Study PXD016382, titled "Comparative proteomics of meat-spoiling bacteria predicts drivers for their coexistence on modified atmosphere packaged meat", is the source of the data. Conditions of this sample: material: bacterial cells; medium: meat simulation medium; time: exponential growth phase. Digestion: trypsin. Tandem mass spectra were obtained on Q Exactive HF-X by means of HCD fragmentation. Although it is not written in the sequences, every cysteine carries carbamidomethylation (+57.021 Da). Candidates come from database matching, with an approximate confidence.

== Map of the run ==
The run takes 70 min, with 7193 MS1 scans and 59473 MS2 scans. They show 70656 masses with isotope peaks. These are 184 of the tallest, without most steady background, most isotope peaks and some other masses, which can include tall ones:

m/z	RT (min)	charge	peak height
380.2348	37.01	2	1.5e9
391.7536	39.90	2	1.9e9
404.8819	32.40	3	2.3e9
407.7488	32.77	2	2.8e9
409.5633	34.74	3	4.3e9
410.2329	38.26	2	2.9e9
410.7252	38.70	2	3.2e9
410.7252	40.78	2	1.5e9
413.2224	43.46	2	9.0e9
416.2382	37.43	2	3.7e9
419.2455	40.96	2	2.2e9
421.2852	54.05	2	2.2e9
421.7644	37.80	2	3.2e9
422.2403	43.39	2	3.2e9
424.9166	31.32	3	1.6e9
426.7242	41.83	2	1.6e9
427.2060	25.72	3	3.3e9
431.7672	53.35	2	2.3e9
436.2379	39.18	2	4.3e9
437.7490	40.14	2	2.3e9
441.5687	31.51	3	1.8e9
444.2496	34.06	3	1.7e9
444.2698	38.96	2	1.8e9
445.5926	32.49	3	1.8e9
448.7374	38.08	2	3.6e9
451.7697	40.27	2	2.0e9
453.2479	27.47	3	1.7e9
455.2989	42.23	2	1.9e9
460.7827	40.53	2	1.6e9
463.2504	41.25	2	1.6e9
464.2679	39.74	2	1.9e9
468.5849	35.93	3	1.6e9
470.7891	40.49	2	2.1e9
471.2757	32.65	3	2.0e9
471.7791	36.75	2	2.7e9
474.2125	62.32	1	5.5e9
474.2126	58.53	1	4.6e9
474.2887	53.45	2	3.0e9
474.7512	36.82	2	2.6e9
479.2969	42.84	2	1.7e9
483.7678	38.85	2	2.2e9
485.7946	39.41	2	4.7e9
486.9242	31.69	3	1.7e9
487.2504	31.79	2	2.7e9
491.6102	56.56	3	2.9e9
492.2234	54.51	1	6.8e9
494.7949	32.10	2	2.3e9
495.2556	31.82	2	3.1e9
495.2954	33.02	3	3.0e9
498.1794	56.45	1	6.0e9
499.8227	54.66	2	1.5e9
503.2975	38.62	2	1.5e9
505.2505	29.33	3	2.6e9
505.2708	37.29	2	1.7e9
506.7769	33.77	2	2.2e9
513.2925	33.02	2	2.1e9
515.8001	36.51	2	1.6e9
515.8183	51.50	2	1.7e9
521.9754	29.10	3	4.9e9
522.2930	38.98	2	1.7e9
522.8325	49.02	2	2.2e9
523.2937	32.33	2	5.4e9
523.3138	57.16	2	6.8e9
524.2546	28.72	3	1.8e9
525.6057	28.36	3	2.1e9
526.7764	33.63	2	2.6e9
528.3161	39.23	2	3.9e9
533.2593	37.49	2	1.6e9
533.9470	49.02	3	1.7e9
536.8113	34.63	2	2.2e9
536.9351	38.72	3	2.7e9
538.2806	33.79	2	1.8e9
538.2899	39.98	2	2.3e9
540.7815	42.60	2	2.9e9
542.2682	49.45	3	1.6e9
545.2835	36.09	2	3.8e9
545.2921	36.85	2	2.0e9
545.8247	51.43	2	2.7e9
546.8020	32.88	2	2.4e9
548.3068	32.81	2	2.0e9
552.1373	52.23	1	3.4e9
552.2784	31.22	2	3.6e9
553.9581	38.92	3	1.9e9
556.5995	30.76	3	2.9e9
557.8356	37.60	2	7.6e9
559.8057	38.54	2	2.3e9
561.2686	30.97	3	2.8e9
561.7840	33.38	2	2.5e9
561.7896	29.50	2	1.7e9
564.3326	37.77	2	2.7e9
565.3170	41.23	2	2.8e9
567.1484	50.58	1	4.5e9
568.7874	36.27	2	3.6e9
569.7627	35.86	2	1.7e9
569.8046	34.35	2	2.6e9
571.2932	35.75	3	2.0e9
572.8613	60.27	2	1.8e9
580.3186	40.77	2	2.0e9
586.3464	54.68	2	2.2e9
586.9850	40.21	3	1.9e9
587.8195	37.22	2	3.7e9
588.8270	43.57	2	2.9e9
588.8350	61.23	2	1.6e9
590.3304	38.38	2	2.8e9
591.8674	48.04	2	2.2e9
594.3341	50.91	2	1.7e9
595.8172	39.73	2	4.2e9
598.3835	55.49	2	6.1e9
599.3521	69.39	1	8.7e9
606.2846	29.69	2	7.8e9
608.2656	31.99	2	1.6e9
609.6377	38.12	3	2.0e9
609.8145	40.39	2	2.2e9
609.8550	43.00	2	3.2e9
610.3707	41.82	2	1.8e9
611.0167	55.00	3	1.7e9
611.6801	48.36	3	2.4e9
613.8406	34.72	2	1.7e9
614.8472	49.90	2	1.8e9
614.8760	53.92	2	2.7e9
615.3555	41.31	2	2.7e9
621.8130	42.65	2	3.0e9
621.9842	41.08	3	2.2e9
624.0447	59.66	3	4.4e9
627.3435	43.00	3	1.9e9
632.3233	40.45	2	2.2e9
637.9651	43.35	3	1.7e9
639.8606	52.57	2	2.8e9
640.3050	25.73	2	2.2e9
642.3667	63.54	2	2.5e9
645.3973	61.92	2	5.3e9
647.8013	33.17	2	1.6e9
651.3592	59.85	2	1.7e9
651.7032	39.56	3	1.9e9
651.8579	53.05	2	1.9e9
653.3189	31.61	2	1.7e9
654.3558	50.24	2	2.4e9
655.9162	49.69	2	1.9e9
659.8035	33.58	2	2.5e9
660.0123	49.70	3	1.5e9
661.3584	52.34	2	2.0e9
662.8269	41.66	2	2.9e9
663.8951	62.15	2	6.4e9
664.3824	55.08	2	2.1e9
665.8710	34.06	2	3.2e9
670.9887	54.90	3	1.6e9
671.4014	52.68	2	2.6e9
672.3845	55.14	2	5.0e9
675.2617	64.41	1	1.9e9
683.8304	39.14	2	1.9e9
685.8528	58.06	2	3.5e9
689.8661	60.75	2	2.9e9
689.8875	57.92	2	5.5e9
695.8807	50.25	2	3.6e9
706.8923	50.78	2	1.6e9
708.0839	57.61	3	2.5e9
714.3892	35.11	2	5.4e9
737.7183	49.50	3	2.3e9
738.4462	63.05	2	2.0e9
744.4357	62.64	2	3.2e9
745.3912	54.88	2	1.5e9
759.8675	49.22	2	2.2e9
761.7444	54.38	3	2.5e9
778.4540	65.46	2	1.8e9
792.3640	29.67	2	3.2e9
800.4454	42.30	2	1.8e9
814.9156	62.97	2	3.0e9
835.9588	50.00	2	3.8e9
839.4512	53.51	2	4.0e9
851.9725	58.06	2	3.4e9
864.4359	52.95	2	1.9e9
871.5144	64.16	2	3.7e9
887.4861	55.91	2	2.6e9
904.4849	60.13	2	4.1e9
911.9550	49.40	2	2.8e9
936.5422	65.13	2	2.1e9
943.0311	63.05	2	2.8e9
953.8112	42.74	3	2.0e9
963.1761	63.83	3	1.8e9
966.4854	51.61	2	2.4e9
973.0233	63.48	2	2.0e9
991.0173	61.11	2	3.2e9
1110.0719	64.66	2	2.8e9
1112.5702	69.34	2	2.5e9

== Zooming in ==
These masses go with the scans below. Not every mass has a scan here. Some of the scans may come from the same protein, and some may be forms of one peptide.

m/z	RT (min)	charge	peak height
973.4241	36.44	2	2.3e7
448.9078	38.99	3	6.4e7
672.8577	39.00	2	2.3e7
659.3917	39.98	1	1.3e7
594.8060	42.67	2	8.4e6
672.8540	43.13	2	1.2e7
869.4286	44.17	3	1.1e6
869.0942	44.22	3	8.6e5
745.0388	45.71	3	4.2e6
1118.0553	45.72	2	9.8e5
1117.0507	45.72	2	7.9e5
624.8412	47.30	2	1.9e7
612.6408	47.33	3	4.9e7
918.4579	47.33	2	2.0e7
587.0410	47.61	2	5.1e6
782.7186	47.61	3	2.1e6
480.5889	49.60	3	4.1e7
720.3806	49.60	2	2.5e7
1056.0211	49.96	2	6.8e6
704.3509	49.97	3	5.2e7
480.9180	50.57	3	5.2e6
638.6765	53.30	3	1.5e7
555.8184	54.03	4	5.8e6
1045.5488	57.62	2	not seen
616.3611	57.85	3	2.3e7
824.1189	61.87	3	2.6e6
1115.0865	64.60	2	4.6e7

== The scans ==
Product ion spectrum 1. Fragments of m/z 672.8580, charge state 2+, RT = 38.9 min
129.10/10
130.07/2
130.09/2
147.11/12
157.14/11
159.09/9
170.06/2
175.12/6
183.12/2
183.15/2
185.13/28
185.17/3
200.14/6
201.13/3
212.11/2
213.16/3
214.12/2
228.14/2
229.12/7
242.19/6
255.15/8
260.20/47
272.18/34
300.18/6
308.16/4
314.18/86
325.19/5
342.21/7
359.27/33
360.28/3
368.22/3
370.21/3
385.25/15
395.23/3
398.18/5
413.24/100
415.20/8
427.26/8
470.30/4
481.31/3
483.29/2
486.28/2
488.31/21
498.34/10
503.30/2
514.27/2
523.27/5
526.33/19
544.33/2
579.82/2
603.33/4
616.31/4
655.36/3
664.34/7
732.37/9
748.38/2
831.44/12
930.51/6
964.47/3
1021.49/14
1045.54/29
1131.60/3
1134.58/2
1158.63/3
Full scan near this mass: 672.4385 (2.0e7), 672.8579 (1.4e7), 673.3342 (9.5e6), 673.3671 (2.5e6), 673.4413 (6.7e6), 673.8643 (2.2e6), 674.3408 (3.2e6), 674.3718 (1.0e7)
Rank 1: WIDVVENEGKR (99%)
Peaks accounted for: 314.18 DVV internal; 272.18 a2; 1045.54 y9; 831.44 y7; 159.09 imm. W; 732.37 y6; 427.26 IDVV internal; 415.20 b3; 664.34 precursor-NH3^2+; 175.12 y1; 300.18 b2; 930.51 y8; 523.27 y9^2+; 603.33 y5; 1158.63 y10; 514.27 b4; 579.82 y10^2+; 486.28 a4
Likely interfering peptide: NPIGSENMSGLAR (2+), giving 212.11 b2; 325.19 b3; 503.30 y5; 748.38 y7; 964.47 y9; 1021.49 y10; 1134.58 y11

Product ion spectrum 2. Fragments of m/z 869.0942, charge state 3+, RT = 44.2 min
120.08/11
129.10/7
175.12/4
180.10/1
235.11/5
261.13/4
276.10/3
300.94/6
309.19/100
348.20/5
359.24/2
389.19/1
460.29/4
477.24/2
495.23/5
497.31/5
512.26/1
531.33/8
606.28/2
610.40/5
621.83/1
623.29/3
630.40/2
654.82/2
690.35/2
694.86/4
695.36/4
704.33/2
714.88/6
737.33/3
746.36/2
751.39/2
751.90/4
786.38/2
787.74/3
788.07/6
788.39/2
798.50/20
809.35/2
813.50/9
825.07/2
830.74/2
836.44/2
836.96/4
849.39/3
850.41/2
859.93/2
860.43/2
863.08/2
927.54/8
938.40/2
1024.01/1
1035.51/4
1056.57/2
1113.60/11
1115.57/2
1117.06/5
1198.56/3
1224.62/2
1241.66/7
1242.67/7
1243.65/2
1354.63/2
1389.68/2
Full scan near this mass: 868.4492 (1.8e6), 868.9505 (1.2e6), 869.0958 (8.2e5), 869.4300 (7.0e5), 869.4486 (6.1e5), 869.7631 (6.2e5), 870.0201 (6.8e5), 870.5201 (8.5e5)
Rank 1: DEKGENIQLSHGVYGQLMESTNR (90%)
Peaks accounted for: 1117.06 y20^2+; 695.36 b13-H2O^2+; 175.12 y1; 1035.51 y9; 1198.56 y10; 737.33 y6; 1354.63 y12; 746.36 y13^2+; 863.08 precursor-H2O^3+; 1389.68 b13-H2O; 786.38 b7; 704.33 b13^2+; 606.28 y5; 830.74 y22^3+; 850.41 y7; 654.82 b12^2+; 477.24 y4; 1024.01 y18^2+
Likely interfering peptide: YALM(+15.99)QGEEPAVATAIR (2+), giving 235.11 b2; 348.20 b3; 359.24 y3; 460.29 y4; 495.23 b4; 531.33 y5; 623.29 b5; 630.40 y6; 809.35 b7; 927.54 y9; 938.40 b8; 1056.57 y10

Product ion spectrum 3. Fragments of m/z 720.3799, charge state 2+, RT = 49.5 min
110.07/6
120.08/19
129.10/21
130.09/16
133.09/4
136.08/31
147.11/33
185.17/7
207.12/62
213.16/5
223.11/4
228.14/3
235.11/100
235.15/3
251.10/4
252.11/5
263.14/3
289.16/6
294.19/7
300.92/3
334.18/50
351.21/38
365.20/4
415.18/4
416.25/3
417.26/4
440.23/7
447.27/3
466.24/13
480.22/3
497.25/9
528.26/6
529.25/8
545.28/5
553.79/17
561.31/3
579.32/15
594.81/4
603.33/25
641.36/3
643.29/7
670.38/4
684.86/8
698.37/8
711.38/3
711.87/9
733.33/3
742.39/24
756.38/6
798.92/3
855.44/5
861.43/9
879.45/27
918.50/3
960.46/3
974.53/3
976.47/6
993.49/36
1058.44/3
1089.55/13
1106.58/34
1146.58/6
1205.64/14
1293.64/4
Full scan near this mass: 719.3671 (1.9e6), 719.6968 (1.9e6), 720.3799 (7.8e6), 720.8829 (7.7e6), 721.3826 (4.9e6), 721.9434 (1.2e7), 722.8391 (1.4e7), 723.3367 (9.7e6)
Rank 1: AYVLNHYLDGFK (99%)
Peaks accounted for: 235.11 b2; 207.12 a2; 334.18 b3; 351.21 y3; 993.49 y8; 1106.58 y9; 147.11 y1; 136.08 imm. Y; 879.45 y7; 603.33 y10^2+; 742.39 y6; 129.10 y1-H2O; 120.08 imm. F; 553.79 y9^2+; 130.09 y1-NH3; 579.32 y5; 1205.64 y10; 1089.55 b9; 466.24 y4; 497.25 y8^2+; 861.43 b7; 711.87 precursor-NH3^2+; 698.37 b6; 684.86 y11^2+; 529.25 HYLD internal; 185.17 VL-CO internal; 440.23 y7^2+; 294.19 y2; 110.07 imm. H; 1146.58 b10; 976.47 y8-NH3; 528.26 LNHY internal; 545.28 b9^2+; 213.16 VL internal; 252.11 NH internal; 365.20 LNH internal; 415.18 NHY internal; 1293.64 b11; 670.38 a6; 594.81 y10-NH3^2+; 447.27 b4; 228.14 LN internal; 235.15 YV-CO internal; 263.14 YV internal; 974.53 b8; 711.38 precursor-H2O^2+; 561.31 b5

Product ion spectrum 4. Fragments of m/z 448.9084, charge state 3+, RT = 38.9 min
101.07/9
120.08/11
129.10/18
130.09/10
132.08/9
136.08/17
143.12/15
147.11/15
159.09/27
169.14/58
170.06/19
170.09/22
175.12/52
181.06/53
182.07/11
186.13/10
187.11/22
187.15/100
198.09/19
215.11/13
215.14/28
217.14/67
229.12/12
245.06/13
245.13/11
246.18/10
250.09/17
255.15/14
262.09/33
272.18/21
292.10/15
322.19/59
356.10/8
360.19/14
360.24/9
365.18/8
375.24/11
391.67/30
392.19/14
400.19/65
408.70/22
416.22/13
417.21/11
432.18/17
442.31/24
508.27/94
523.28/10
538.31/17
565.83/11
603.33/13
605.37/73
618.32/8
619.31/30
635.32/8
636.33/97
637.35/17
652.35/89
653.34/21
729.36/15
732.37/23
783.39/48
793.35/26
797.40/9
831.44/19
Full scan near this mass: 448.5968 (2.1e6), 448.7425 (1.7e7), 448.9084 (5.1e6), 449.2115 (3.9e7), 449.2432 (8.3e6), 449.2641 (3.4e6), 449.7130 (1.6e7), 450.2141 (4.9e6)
The same neutral mass as scan 1, in a different charge state and at about the same time. Recurring here: that scan's y1, y5, y6, y7 and y9^2+.
Rank 1: WIDVVENEGKR (90%)
Peaks accounted for: 175.12 y1; 159.09 imm. W; 732.37 y6; 272.18 a2; 831.44 y7; 603.33 y5; 416.22 y7^2+; 523.28 y9^2+; 360.24 y3
Likely interfering peptide: IMNYLSR (2+), giving 245.13 b2; 375.24 y3; 538.31 y4; 652.35 y5; 783.39 y6

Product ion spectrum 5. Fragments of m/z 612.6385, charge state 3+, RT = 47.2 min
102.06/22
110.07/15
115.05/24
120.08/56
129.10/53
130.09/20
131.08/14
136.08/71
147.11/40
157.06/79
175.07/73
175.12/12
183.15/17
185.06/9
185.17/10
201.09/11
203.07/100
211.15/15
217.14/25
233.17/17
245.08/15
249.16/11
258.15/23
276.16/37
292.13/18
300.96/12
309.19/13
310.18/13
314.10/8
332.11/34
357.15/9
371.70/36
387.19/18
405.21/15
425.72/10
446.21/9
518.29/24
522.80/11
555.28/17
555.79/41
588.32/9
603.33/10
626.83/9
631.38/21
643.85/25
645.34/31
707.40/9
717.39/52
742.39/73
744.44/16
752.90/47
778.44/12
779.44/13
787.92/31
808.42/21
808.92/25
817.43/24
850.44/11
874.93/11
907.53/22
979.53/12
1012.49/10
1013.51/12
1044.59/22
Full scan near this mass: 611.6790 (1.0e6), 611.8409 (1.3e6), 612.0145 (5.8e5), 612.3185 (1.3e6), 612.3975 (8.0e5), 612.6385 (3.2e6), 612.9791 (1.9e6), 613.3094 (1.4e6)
Rank 1: SDEAFNQHYLLLEEK (99%)
Peaks accounted for: 203.07 b2; 175.07 a2; 136.08 imm. Y; 120.08 imm. F; 129.10 y1-H2O; 717.39 y11^2+; 752.90 y12^2+; 147.11 y1; 276.16 y2; 332.11 b3; 808.92 y13-NH3^2+; 643.85 y10^2+; 518.29 y4; 817.43 y13^2+; 258.15 y2-H2O; 907.53 y7; 102.06 imm. E; 1044.59 y8; 631.38 y5; 808.42 y13-H2O^2+; 130.09 y1-NH3; 387.19 y3-H2O; 405.21 y3; 245.08 DE internal; 110.07 imm. H; 522.80 y8^2+; 201.09 EA internal; 874.93 y14^2+; 185.06 b2-H2O; 314.10 b3-H2O

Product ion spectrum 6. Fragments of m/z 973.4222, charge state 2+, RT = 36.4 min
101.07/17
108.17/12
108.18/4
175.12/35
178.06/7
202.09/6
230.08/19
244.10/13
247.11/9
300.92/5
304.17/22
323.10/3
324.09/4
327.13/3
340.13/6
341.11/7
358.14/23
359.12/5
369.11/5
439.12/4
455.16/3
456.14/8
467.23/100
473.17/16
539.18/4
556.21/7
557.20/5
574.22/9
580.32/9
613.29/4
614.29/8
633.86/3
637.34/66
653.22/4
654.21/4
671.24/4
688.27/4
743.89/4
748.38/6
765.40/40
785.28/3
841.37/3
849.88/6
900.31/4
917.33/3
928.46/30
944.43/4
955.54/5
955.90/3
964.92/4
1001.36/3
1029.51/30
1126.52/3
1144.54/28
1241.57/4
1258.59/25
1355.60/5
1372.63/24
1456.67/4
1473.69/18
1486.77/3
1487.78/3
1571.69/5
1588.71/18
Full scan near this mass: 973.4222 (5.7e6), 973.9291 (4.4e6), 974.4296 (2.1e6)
Rank 1: NDQDTNNDTYQGIYER (99%)
Peaks accounted for: 467.23 y3; 637.34 y5; 765.40 y6; 175.12 y1; 1029.51 y8; 928.46 y7; 1144.54 y9; 1258.59 y10; 1372.63 y11; 358.14 b3; 304.17 y2; 230.08 b2; 1473.69 y12; 1588.71 y13; 101.07 imm. Q; 473.17 b4; 244.10 DQ internal; 574.22 b5; 580.32 y4; 456.14 b4-NH3; 341.11 b3-NH3; 556.21 b5-H2O; 849.88 y14-H2O^2+; 202.09 a2; 748.38 y6-NH3; 340.13 b3-H2O; 557.20 b5-NH3; 1355.60 y11-NH3; 1571.69 y13-NH3; 359.12 DQD internal; 688.27 b6; 671.24 b6-NH3; 900.31 b8-NH3; 1456.67 y12-NH3; 785.28 b7-NH3; 1126.52 y9-H2O; 917.33 b8; 1001.36 b9-NH3; 455.16 b4-H2O

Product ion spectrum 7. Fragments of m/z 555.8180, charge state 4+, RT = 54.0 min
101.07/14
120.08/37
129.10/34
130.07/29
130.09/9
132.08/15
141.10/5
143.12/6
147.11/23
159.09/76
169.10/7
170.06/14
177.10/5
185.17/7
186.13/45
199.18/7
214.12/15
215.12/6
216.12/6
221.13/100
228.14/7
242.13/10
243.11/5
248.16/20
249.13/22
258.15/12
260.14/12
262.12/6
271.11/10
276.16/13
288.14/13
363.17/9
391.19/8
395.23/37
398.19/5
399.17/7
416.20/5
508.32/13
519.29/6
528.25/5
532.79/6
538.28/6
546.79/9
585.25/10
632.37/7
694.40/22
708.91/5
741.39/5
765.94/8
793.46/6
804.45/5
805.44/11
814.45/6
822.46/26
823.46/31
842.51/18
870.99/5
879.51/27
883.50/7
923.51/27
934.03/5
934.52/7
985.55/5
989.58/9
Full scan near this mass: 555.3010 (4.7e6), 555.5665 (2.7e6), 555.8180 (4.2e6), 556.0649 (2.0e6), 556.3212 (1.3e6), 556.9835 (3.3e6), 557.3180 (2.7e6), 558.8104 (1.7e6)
Rank 1: TFNVLNNADIKFPIIKDEK at M+1 (98%)
Peaks accounted for: 221.13 a2; 120.08 imm. F; 129.10 y1-H2O; 879.51 y15^2+; 147.11 y1; 249.13 b2; 842.51 y7; 276.16 y2; 260.14 y4^2+; 258.15 y2-H2O; 363.17 b3; 989.58 y8; 130.09 y1-NH3; 391.19 y3; 765.94 y13^2+; 632.37 y5; 519.29 y4; 814.45 y14-NH3^2+; 870.99 y15-NH3^2+; 708.91 y12^2+

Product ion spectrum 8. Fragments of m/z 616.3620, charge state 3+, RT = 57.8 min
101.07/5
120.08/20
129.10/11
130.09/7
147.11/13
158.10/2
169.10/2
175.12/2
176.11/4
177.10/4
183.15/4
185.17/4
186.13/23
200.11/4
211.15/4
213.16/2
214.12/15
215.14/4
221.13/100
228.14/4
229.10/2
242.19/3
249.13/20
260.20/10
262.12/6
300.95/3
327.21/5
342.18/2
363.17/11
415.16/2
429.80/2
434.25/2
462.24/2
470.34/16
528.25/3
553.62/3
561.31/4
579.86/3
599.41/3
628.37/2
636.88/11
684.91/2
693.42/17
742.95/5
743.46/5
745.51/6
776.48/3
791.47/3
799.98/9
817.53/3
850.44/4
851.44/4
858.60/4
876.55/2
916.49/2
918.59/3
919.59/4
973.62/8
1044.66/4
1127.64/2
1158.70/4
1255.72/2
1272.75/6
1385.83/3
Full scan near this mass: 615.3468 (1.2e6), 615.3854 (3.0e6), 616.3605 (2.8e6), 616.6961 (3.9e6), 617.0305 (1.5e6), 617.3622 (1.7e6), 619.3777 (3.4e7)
Rank 1: TFNVLNNADIKFPIIK (99%)
Peaks accounted for: 221.13 a2; 186.13 NV-CO internal; 249.13 b2; 120.08 imm. F; 693.42 y12^2+; 470.34 y4; 214.12 NV internal; 147.11 y1; 636.88 y11^2+; 363.17 b3; 129.10 y1-H2O; 260.20 y2; 799.98 y14^2+; 973.62 y8; 130.09 y1-NH3; 262.12 FN internal; 745.51 y6; 1272.75 y11; 743.46 y13^2+ M+1; 742.95 y13^2+; 327.21 NVL internal; 858.60 y7; 228.14 LN internal; 1044.66 y9; 211.15 PI internal; 1158.70 y10; 183.15 PI-CO internal; 185.17 VL-CO internal; 579.86 y10^2+; 791.47 y14-NH3^2+; 1385.83 y12; 242.19 y2-H2O; 229.10 NN internal; 684.91 y12-NH3^2+; 342.18 LNN internal; 429.80 y7^2+; 213.16 VL internal; 462.24 b4; 628.37 y11-NH3^2+; 415.16 NNAD internal; 434.25 a4; 1255.72 y11-NH3

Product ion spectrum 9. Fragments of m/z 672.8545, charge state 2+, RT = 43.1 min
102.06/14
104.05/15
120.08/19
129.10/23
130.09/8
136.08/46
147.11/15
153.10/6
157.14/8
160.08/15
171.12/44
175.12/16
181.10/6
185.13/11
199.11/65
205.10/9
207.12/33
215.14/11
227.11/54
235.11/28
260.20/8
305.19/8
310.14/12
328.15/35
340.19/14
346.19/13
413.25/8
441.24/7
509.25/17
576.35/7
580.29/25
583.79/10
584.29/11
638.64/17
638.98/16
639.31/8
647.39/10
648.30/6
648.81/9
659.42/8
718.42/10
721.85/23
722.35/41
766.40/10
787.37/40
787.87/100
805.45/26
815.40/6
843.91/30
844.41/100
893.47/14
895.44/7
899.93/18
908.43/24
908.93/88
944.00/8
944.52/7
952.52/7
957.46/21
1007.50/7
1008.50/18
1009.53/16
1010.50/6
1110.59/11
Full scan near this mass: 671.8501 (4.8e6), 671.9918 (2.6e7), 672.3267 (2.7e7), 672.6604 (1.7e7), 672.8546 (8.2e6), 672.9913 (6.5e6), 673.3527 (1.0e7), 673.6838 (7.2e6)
Rank 1: YATGFSAASALSAK (95%)
Peaks accounted for: 136.08 imm. Y; 207.12 a2; 235.11 b2; 805.45 y9; 129.10 y1-H2O; 120.08 imm. F; 147.11 y1; 1110.59 y12; 647.39 y7; 718.42 y8; 305.19 y3; 130.09 y1-NH3; 952.52 y10; 576.35 y6

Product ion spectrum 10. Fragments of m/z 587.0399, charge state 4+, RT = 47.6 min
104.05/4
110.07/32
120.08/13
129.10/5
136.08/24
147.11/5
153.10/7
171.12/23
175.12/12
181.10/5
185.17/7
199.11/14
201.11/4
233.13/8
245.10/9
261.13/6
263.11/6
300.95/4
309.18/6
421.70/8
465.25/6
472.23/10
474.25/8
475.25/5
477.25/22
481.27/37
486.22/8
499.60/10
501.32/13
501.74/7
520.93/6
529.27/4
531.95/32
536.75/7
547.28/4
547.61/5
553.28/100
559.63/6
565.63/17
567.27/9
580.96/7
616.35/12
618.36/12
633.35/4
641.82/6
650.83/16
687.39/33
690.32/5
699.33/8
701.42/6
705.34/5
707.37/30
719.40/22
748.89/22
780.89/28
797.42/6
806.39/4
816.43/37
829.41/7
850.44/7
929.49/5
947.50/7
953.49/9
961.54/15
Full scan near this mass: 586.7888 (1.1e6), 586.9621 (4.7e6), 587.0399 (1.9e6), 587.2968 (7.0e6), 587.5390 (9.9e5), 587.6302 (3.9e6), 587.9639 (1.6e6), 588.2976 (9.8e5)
Rank 1: VDKLHMYDMYTPMTGEATIK at M+1 (90%)
Peaks accounted for: 110.07 imm. H; 707.37 b6-NH3; 136.08 imm. Y; 719.40 y7; 618.36 y6; 567.27 b9^2+; 474.25 y9^2+; 699.33 b11^2+; 947.50 y9; 501.74 b8^2+; 850.44 y8; 465.25 y9-H2O^2+; 929.49 y9-H2O; 129.10 y1-H2O; 147.11 y1; 690.32 b11-H2O^2+; 104.05 imm. M

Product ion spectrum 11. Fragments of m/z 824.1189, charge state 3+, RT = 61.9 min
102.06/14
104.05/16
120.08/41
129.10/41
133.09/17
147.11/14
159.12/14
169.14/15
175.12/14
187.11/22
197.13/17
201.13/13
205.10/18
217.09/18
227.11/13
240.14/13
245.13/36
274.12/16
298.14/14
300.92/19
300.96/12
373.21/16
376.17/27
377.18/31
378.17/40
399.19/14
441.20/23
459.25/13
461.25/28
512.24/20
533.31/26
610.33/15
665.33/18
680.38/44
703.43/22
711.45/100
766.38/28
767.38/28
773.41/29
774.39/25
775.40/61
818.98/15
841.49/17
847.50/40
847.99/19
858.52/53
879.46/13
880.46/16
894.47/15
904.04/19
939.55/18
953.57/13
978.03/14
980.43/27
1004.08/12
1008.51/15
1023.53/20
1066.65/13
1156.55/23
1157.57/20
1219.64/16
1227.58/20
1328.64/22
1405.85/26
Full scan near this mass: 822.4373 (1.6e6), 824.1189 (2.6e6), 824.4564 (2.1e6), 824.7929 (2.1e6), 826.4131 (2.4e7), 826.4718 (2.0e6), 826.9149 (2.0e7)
Rank 1: VSESLSWFEPEILEIPPEKLK (90%)
Peaks accounted for: 711.45 y6; 120.08 imm. F; 129.10 y1-H2O; 1405.85 y12; 187.11 b2; 703.43 y12^2+; 841.49 y14^2+; 159.12 a2; 978.03 y16^2+; 147.11 y1; 298.14 b3-H2O; 102.06 imm. E; 953.57 y8; 1066.65 y9

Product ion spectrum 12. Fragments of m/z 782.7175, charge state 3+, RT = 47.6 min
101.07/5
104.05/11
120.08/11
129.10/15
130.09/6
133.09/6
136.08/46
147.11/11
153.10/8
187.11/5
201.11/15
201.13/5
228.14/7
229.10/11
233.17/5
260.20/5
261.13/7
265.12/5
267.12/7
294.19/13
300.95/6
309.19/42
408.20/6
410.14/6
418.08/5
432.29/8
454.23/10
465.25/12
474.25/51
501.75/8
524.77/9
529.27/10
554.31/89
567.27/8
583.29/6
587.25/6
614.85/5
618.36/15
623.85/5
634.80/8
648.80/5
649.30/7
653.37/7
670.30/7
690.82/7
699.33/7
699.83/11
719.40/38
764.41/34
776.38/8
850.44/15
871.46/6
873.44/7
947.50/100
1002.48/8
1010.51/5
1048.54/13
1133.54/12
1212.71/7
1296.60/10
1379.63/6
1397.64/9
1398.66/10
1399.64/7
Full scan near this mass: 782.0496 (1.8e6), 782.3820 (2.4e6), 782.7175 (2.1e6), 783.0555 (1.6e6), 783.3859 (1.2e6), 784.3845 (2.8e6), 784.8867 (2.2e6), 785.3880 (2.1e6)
Rank 1: VDKLHMYDMYTPMTGEATIK at M+2 (90%)
Peaks accounted for: 947.50 y9; 474.25 y9^2+; 136.08 imm. Y; 719.40 y7; 201.11 PM-CO internal; 129.10 y1-H2O; 850.44 y8; 1048.54 y10; 1133.54 b9; 465.25 y9-H2O^2+; 147.11 y1; 229.10 PM internal; 104.05 imm. M; 699.83 b11^2+ M+1; 1296.60 b10; 524.77 y10^2+; 1397.64 b11; 501.75 b8^2+; 1002.48 b8; 567.27 b9^2+; 432.29 y4; 776.38 precursor-NH3^3+; 649.30 b10^2+ M+1; 699.33 b11^2+; 1379.63 b11-H2O; 410.14 MYD internal; 130.09 y1-NH3; 587.25 PMTGEA internal; 260.20 y2; 648.80 b10^2+; 187.11 a2; 265.12 YT internal

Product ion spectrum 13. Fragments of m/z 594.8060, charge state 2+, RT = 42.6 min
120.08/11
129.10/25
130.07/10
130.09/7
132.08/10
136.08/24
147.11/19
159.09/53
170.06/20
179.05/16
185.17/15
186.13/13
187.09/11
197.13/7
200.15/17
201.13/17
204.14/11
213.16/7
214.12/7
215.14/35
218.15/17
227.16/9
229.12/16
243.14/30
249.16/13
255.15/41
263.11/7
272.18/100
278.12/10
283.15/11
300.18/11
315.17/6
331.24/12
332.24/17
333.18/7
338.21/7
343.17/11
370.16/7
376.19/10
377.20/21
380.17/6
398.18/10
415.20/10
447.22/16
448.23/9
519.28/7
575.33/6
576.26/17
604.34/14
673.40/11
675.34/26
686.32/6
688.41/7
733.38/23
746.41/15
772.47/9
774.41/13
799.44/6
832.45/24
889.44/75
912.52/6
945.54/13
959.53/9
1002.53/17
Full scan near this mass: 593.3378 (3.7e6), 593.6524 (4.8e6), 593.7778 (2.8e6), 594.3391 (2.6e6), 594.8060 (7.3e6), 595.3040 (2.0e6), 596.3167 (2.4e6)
Against scan 1, the neutral mass is about 156.10 Da lighter. Shared peaks include scan 1's b2 and b3. Shifted by that mass: that scan's y5 to 447.22 (y4 here), y7 to 675.34 (y6 here), y8 to 774.41 (y7 here), y9 to 889.44 (y8 here), y10 to 1002.53 (y9 here).
Rank 1: WIDVVENEGK (99%)
Peaks accounted for: 272.18 a2; 889.44 y8; 159.09 imm. W; 675.34 y6; 129.10 y1-H2O; 147.11 y1; 1002.53 y9; 447.22 y4; 186.13 y2-H2O; 774.41 y7; 300.18 b2; 204.14 y2; 415.20 b3; 130.09 y1-NH3; 333.18 y3; 315.17 y3-H2O
Likely interfering peptide: VENVNIMNVR (2+), giving 229.12 b2; 343.17 b3; 519.28 y4; 746.41 y6; 959.53 y8

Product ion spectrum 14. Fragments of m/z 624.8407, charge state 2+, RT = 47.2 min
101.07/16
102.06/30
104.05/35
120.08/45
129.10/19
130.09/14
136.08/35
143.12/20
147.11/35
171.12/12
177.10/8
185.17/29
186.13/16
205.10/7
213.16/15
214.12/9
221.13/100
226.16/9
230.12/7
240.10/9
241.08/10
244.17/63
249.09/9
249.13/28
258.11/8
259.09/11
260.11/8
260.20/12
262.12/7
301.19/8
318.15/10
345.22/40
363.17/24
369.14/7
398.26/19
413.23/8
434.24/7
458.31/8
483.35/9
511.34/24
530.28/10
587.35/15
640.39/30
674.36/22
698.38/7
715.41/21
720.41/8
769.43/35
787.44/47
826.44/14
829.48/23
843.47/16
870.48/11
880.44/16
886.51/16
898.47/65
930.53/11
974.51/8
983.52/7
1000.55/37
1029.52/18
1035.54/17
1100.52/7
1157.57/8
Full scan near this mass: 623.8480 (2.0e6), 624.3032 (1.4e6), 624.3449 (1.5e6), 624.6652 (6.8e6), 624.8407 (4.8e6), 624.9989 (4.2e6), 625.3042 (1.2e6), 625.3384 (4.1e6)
Compared with scan 8, the neutral mass is about 598.40 Da lighter. Shared peaks include that scan's b2, b3, y1 and y2. Moved by the same mass: scan 8's y11 to 674.36 (y6 here), y12 to 787.44 (y7 here).
Rank 1: TFNVLNNADIK (99%)
Peaks accounted for: 221.13 a2; 787.44 y7; 120.08 imm. F; 1000.55 y9; 769.43 y7-H2O; 147.11 y1; 249.13 b2; 363.17 b3; 674.36 y6; 129.10 y1-H2O; 886.51 y8; 130.09 y1-NH3; 260.20 y2; 983.52 y9-NH3
Likely interfering peptide: RLQLEEEMQQEITPK (3+), giving 244.17 y2; 345.22 y3; 398.26 b3; 458.31 y4; 511.34 b4; 587.35 y5; 640.39 b5; 715.41 y6; 843.47 y7; 898.47 b7; 974.51 y8; 1029.52 b8; 1157.57 b9

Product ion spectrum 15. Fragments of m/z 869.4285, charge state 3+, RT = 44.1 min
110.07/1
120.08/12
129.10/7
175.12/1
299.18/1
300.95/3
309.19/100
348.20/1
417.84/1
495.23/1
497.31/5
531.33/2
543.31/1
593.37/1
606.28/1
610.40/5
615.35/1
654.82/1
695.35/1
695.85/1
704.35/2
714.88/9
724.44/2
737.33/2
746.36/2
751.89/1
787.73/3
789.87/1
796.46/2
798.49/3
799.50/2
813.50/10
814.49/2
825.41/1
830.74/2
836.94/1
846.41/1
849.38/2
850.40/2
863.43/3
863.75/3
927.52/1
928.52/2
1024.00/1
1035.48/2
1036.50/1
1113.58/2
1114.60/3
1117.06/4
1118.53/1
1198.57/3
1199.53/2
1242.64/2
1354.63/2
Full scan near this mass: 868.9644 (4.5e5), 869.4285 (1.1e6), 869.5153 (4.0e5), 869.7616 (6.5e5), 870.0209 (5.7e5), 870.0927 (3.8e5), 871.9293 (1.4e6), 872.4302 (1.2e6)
Rank 1: DEKGENIQLSHGVYGQLMESTNR at M+1 (90%)
Peaks accounted for: 1117.06 y20^2+; 1198.57 y10; 704.35 b13^2+; 737.33 y6; 1354.63 y12; 1035.48 y9; 746.36 y13^2+; 830.74 y22^3+; 850.40 y7; 606.28 y5; 110.07 imm. H; 789.87 y14^2+; 695.85 b13-H2O^2+ M+1; 654.82 b12^2+; 175.12 y1; 1024.00 y18^2+; 695.35 b13-H2O^2+; 846.41 y15^2+

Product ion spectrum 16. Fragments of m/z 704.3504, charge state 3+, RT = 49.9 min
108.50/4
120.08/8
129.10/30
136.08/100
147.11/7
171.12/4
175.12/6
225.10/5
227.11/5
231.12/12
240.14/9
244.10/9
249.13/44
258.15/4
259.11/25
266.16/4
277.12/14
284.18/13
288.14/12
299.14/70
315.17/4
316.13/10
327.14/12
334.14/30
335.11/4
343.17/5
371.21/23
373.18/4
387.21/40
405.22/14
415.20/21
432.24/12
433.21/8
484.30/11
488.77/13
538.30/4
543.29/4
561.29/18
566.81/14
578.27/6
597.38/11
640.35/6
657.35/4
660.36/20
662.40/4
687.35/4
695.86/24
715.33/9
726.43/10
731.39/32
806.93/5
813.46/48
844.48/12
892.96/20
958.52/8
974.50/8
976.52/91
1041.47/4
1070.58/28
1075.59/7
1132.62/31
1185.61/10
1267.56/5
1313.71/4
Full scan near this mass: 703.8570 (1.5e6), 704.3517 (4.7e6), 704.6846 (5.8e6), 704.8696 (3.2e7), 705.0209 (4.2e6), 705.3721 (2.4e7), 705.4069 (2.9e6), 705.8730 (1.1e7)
Rank 1: YYGDAVEKDPEIAVEWAR (99%)
Peaks accounted for: 136.08 imm. Y; 299.14 a2; 731.39 y6; 1070.58 y9; 415.20 VEW internal; 892.96 y16^2+; 660.36 y5; 561.29 y4; 327.14 b2; 844.48 y7; 432.24 y3; 1185.61 y10; 244.10 GDA internal; 974.50 y17^2+; 175.12 y1; 806.93 y14^2+; 343.17 GDAV internal; 1267.56 b11; 657.35 y11^2+; 1041.47 b9; 1313.71 y11; 373.18 EKD internal
Likely interfering peptide: EFGVYSELLSHK (2+), giving 147.11 y1; 277.12 b2; 284.18 y2; 334.14 b3; 371.21 y3; 484.30 y4; 597.38 y5; 726.43 y6; 813.46 y7; 976.52 y8; 1075.59 y9; 1132.62 y10

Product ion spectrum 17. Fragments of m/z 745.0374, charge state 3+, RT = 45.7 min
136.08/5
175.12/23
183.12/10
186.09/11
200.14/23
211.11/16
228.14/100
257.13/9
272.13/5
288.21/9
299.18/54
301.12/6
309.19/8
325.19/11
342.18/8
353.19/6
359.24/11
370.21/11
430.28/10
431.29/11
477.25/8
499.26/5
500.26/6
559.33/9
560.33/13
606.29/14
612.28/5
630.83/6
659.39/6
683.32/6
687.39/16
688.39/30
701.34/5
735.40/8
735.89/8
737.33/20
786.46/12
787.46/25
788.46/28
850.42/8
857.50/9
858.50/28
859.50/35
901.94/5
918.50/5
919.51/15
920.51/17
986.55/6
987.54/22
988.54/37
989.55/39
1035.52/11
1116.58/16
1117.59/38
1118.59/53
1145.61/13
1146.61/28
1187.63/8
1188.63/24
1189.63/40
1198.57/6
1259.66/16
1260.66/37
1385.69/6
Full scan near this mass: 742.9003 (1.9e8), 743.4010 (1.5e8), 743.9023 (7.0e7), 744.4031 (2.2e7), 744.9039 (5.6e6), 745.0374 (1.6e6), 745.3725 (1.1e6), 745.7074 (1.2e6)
Against scan 2, the neutral mass is about 372.17 Da lighter. Shared peaks include scan 2's y1, y4, y5, y6, y7 and y10.
Rank 1: GENIQLSHGVYGQLMESTNR (90%)
Peaks accounted for: 175.12 y1; 737.33 y6; 606.29 y5; 1035.52 b10; 850.42 y7; 477.25 y4; 301.12 b3; 1198.57 y10; 136.08 imm. Y; 901.94 y16-NH3^2+

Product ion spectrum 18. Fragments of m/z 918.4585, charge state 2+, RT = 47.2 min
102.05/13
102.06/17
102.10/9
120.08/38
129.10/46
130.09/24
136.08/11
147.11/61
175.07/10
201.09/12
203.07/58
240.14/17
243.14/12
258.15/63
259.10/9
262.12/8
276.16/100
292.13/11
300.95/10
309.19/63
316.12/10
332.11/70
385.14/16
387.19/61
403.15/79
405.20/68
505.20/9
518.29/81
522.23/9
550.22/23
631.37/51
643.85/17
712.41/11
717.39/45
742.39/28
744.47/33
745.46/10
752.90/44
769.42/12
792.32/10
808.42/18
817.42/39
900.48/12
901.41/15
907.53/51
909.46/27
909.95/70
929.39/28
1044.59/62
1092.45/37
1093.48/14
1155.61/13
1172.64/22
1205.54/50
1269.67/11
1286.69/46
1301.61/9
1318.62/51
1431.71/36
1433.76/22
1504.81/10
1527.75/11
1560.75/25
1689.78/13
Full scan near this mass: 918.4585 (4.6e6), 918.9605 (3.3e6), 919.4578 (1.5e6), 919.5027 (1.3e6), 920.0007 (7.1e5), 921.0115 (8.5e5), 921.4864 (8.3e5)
Same neutral mass as scan 5, at another charge and at about the same time. Shared peaks include that scan's y4, y5, y7, y8, y10^2+, y11^2+, y12^2+ and y13^2+.
Rank 1: SDEAFNQHYLLLEEK (99%)
Peaks accounted for: 276.16 y2; 518.29 y4; 403.15 b4; 909.95 precursor-NH3^2+; 332.11 b3; 405.20 y3; 258.15 y2-H2O; 1044.59 y8; 147.11 y1; 387.19 y3-H2O; 203.07 b2; 907.53 y7; 631.37 y5; 1318.62 b11; 1205.54 b10; 1286.69 y10; 129.10 y1-H2O; 717.39 y11^2+; 752.90 y12^2+; 817.42 y13^2+; 120.08 imm. F; 1092.45 b9; 1431.71 b12; 929.39 b8; 909.46 precursor-H2O^2+; 1560.75 b13; 130.09 y1-NH3; 550.22 b5; 1433.76 y11; 1172.64 y9; 808.42 y13-H2O^2+; 102.06 imm. E; 643.85 y10^2+; 385.14 b4-H2O; 1155.61 y9-NH3; 201.09 EA internal; 243.14 LE internal; 1269.67 y10-NH3; 136.08 imm. Y; 792.32 b7; 175.07 a2; 1504.81 y12; 316.12 DEA internal; 259.10 EE internal; 522.23 a5; 262.12 FN internal

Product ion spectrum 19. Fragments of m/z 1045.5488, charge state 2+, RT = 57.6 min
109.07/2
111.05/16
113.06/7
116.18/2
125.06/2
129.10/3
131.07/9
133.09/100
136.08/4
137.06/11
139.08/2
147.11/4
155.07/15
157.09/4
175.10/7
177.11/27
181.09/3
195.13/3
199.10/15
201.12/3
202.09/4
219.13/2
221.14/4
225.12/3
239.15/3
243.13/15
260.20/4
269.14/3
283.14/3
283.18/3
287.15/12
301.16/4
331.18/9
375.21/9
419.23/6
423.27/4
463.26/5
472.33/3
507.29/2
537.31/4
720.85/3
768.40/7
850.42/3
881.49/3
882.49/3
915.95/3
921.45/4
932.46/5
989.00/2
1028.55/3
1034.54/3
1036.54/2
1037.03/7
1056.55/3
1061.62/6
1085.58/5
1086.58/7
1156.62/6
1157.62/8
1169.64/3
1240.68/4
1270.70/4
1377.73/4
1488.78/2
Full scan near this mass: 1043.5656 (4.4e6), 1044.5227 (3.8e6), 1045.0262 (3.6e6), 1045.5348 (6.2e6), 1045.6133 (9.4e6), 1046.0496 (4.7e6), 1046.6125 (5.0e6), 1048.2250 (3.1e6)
Rank 1: ILNNEEHALENYLNYLK (99%)
Peaks accounted for: 1037.03 precursor-NH3^2+; 932.46 y15^2+; 147.11 y1; 136.08 imm. Y; 537.31 y4; 260.20 y2; 1240.68 y10; 921.45 b8; 423.27 y3; 1377.73 y11; 1169.64 y9; 915.95 b15^2+; 850.42 b7; 1056.55 y8; 129.10 y1-H2O; 1034.54 b9; 720.85 b12^2+; 1036.54 precursor-H2O^2+; 989.00 y16^2+; 1488.78 y12-H2O

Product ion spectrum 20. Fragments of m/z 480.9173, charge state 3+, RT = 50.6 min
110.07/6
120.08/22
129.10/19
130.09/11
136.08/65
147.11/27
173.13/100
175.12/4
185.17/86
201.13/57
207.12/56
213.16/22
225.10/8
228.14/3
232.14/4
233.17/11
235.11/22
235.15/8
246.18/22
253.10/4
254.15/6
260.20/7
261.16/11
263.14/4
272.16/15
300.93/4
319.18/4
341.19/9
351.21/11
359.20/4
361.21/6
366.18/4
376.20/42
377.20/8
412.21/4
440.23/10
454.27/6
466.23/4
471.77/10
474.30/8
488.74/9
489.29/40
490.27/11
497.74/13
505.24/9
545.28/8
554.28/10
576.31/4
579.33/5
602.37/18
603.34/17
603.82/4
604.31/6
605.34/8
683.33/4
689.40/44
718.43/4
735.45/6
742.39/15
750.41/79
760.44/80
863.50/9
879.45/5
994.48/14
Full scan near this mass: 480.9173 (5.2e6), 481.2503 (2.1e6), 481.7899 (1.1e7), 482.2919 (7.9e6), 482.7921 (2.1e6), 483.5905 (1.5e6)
Against scan 3, this peptide measures about 0.98 Da heavier. The peaks in common include scan 3's b2, y1, y3, y4, y5, y6, y7 and y7^2+. Shifted by that mass, divided by the ion's charge: scan 3's y8 to 994.48, y8^2+ to 497.74, y9^2+ to 554.28, y10^2+ to 603.82.
Rank 1: AYVLN(+0.98)HYLDGFK (99%)
Peaks accounted for: 136.08 imm. Y; 207.12 a2; 147.11 y1; 120.08 imm. F; 235.11 b2; 129.10 y1-H2O; 742.39 y6; 994.48 y8; 497.74 y8^2+; 130.09 y1-NH3; 351.21 y3; 554.28 y9^2+; 440.23 y7^2+; 488.74 y8-H2O^2+; 545.28 y9-H2O^2+; 110.07 imm. H; 579.33 y5; 879.45 y7; 603.82 y10^2+; 466.23 y4; 366.18 LN(+0.98)H internal

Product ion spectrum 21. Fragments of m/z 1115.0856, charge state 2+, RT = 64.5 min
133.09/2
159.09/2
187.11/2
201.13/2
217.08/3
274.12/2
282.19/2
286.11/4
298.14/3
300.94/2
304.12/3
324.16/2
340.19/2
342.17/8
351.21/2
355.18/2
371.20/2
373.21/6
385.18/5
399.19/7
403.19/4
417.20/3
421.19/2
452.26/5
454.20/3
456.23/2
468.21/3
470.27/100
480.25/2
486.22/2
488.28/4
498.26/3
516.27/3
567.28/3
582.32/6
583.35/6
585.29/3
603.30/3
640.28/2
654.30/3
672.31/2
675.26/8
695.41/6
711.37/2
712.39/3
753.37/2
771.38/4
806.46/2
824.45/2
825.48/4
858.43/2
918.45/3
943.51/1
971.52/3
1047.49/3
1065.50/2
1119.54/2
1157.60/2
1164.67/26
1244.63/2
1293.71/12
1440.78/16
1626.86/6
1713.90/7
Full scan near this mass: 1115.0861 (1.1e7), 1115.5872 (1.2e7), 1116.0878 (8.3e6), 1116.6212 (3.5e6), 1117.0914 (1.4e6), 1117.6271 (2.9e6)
Relative to scan 11, this peptide measures about 241.18 Da lighter. The peaks in common include that scan's b2. Moved by the same mass: scan 11's y6 to 470.27 (y4 here), y8 to 712.39 (y6 here), y9 to 825.48 (y7 here), y12 to 1164.67 (y10 here).
Rank 1: VSESLSWFEPEILEIPPEK (99%)
Peaks accounted for: 470.27 y4; 1164.67 y10; 1440.78 y12; 1293.71 y11; 1713.90 y14; 583.35 y5; 1626.86 y13; 373.21 y3; 695.41 PEILEI internal; 582.32 PEILE internal; 385.18 b4-H2O; 452.26 y4-H2O; 403.19 b4; 286.11 SES-H2O internal; 488.28 a5; 825.48 y7; 771.38 b7-H2O; 498.26 b5-H2O; 603.30 b6; 585.29 b6-H2O; 417.20 SESL internal; 304.12 SES internal; 1047.49 b9-H2O; 298.14 b3-H2O; 516.27 b5; 712.39 y6; 918.45 b8-H2O; 217.08 SE internal; 1065.50 b9; 187.11 b2; 340.19 PEI internal; 274.12 SW internal; 201.13 SL internal; 159.09 imm. W; 324.16 PPE internal; 421.19 SWF internal

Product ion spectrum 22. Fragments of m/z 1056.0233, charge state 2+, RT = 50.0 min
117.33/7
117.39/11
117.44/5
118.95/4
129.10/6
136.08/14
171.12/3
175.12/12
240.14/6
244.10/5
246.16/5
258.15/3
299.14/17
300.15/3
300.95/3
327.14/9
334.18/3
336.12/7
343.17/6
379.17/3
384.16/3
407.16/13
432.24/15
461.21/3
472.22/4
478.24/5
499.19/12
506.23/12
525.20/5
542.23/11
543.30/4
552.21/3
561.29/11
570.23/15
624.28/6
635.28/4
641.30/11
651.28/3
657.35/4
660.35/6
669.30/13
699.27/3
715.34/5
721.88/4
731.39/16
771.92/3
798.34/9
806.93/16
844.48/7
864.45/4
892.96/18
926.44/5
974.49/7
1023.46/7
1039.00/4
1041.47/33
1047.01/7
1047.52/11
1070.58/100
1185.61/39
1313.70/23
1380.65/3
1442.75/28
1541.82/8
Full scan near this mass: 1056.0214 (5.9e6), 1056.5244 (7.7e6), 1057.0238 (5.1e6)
The same neutral mass as scan 16, in a different charge state and at about the same time. Shared peaks include that scan's y7, y9, y10, y11, y11^2+, y14^2+, y16^2+ and y17^2+.
Rank 1: YYGDAVEKDPEIAVEWAR (99%)
Peaks accounted for: 1070.58 y9; 1185.61 y10; 1041.47 b9; 1442.75 y12; 1313.70 y11; 892.96 y16^2+; 299.14 a2; 731.39 y6; 806.93 y14^2+; 570.23 b5; 432.24 y3; 136.08 imm. Y; 669.30 b6; 407.16 YGDA internal; 499.19 b4; 175.12 y1; 542.23 a5; 641.30 a6; 561.29 y4; 1047.52 precursor-NH3^2+; 798.34 b7; 327.14 b2; 1541.82 y13; 844.48 y7; 974.49 y17^2+; 336.12 YGD internal; 1047.01 precursor-H2O^2+; 1023.46 b9-H2O; 343.17 GDAV internal; 240.14 EK-H2O internal; 660.35 y5; 926.44 b8; 244.10 GDA internal; 246.16 y2; 721.88 y12^2+; 657.35 y11^2+; 864.45 y15^2+; 258.15 EK internal; 384.16 b3; 1380.65 b12; 171.12 AV internal; 651.28 b6-H2O; 552.21 b5-H2O

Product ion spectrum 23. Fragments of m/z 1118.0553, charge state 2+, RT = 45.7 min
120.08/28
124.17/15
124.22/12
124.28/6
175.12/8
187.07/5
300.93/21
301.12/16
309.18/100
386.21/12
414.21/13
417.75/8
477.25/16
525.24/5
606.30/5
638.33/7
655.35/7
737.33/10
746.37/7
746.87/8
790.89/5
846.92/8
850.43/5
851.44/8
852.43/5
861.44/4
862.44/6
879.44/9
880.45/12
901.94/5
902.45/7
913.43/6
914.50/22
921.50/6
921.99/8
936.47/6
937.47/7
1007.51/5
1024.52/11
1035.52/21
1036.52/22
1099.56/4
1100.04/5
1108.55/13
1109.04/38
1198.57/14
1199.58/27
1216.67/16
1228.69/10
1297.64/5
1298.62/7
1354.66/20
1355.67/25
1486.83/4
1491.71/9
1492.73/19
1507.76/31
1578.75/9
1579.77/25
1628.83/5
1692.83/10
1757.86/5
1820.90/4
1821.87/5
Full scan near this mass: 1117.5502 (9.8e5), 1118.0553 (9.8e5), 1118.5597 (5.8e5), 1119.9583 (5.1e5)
Rank 1: GENIQLSHGVYGQLMESTNR at M+2 (99%)
Peaks accounted for: 1199.58 b11 M+1; 1355.67 y12 M+1; 1579.77 y14 M+1; 1036.52 b10 M+1; 1035.52 b10; 1354.66 y12; 1492.73 y13 M+1; 477.25 y4; 301.12 b3; 1198.57 b11; 1108.55 precursor-NH3^2+; 414.21 b4; 386.21 a4; 880.45 b8 M+1; 737.33 y6; 879.44 b8; 1491.71 y13; 1578.75 y14; 746.87 y13^2+ M+1; 175.12 y1; 655.35 b6; 902.45 y16-NH3^2+ M+1; 937.47 b9 M+1; 638.33 b6-NH3; 746.37 y13^2+; 936.47 b9; 862.44 b8-H2O M+1; 913.43 b17-H2O^2+; 606.30 y5; 850.43 y7; 1297.64 y11; 187.07 b2; 525.24 b5-NH3; 901.94 y16-NH3^2+; 861.44 b8-H2O

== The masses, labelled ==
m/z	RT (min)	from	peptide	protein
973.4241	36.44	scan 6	NDQDTNNDTYQGIYER	pepF
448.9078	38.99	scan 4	WIDVVENEGKR	pepF
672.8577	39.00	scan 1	WIDVVENEGKR	pepF
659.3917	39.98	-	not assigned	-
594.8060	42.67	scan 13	WIDVVENEGK	pepF
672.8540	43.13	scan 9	YATGFSAASALSAK	pepF
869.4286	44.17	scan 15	DEKGENIQLSHGVYGQLMESTNR at M+1	pepF
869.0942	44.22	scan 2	DEKGENIQLSHGVYGQLMESTNR	pepF
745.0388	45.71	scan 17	GENIQLSHGVYGQLMESTNR	pepF
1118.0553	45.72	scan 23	GENIQLSHGVYGQLMESTNR at M+2	pepF
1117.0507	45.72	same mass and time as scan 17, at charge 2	GENIQLSHGVYGQLMESTNR	pepF
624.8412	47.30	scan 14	TFNVLNNADIK	pepF
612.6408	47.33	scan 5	SDEAFNQHYLLLEEK	pepF
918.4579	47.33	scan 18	SDEAFNQHYLLLEEK	pepF
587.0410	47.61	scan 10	VDKLHMYDMYTPMTGEATIK at M+1	pepF
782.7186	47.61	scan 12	VDKLHMYDMYTPMTGEATIK at M+2	pepF
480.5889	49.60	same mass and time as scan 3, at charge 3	AYVLNHYLDGFK	pepF
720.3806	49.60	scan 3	AYVLNHYLDGFK	pepF
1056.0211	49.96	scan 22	YYGDAVEKDPEIAVEWAR	pepF
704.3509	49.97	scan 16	YYGDAVEKDPEIAVEWAR	pepF
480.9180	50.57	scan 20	AYVLN(+0.98)HYLDGFK	pepF
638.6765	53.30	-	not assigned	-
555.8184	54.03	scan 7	TFNVLNNADIKFPIIKDEK at M+1	pepF
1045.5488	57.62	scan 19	ILNNEEHALENYLNYLK	pepF
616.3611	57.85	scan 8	TFNVLNNADIKFPIIK	pepF
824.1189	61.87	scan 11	VSESLSWFEPEILEIPPEKLK	pepF
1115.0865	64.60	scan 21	VSESLSWFEPEILEIPPEK	pepF

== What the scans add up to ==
- Scans 1, 2, 3, 4, 5, 6, 7, 8, 9, 10, 11, 12, 13, 14, 15, 16, 17, 18, 19, 20, 21, 22 and 23: 16 peptides of Oligopeptidase F (pepF, A0A5F0MEF8). These scans cover residues 27-41, 84-99, 107-127, 175-213, 299-318, 351-361, 445-456, 498-515 and 528-558 of its 602 residues.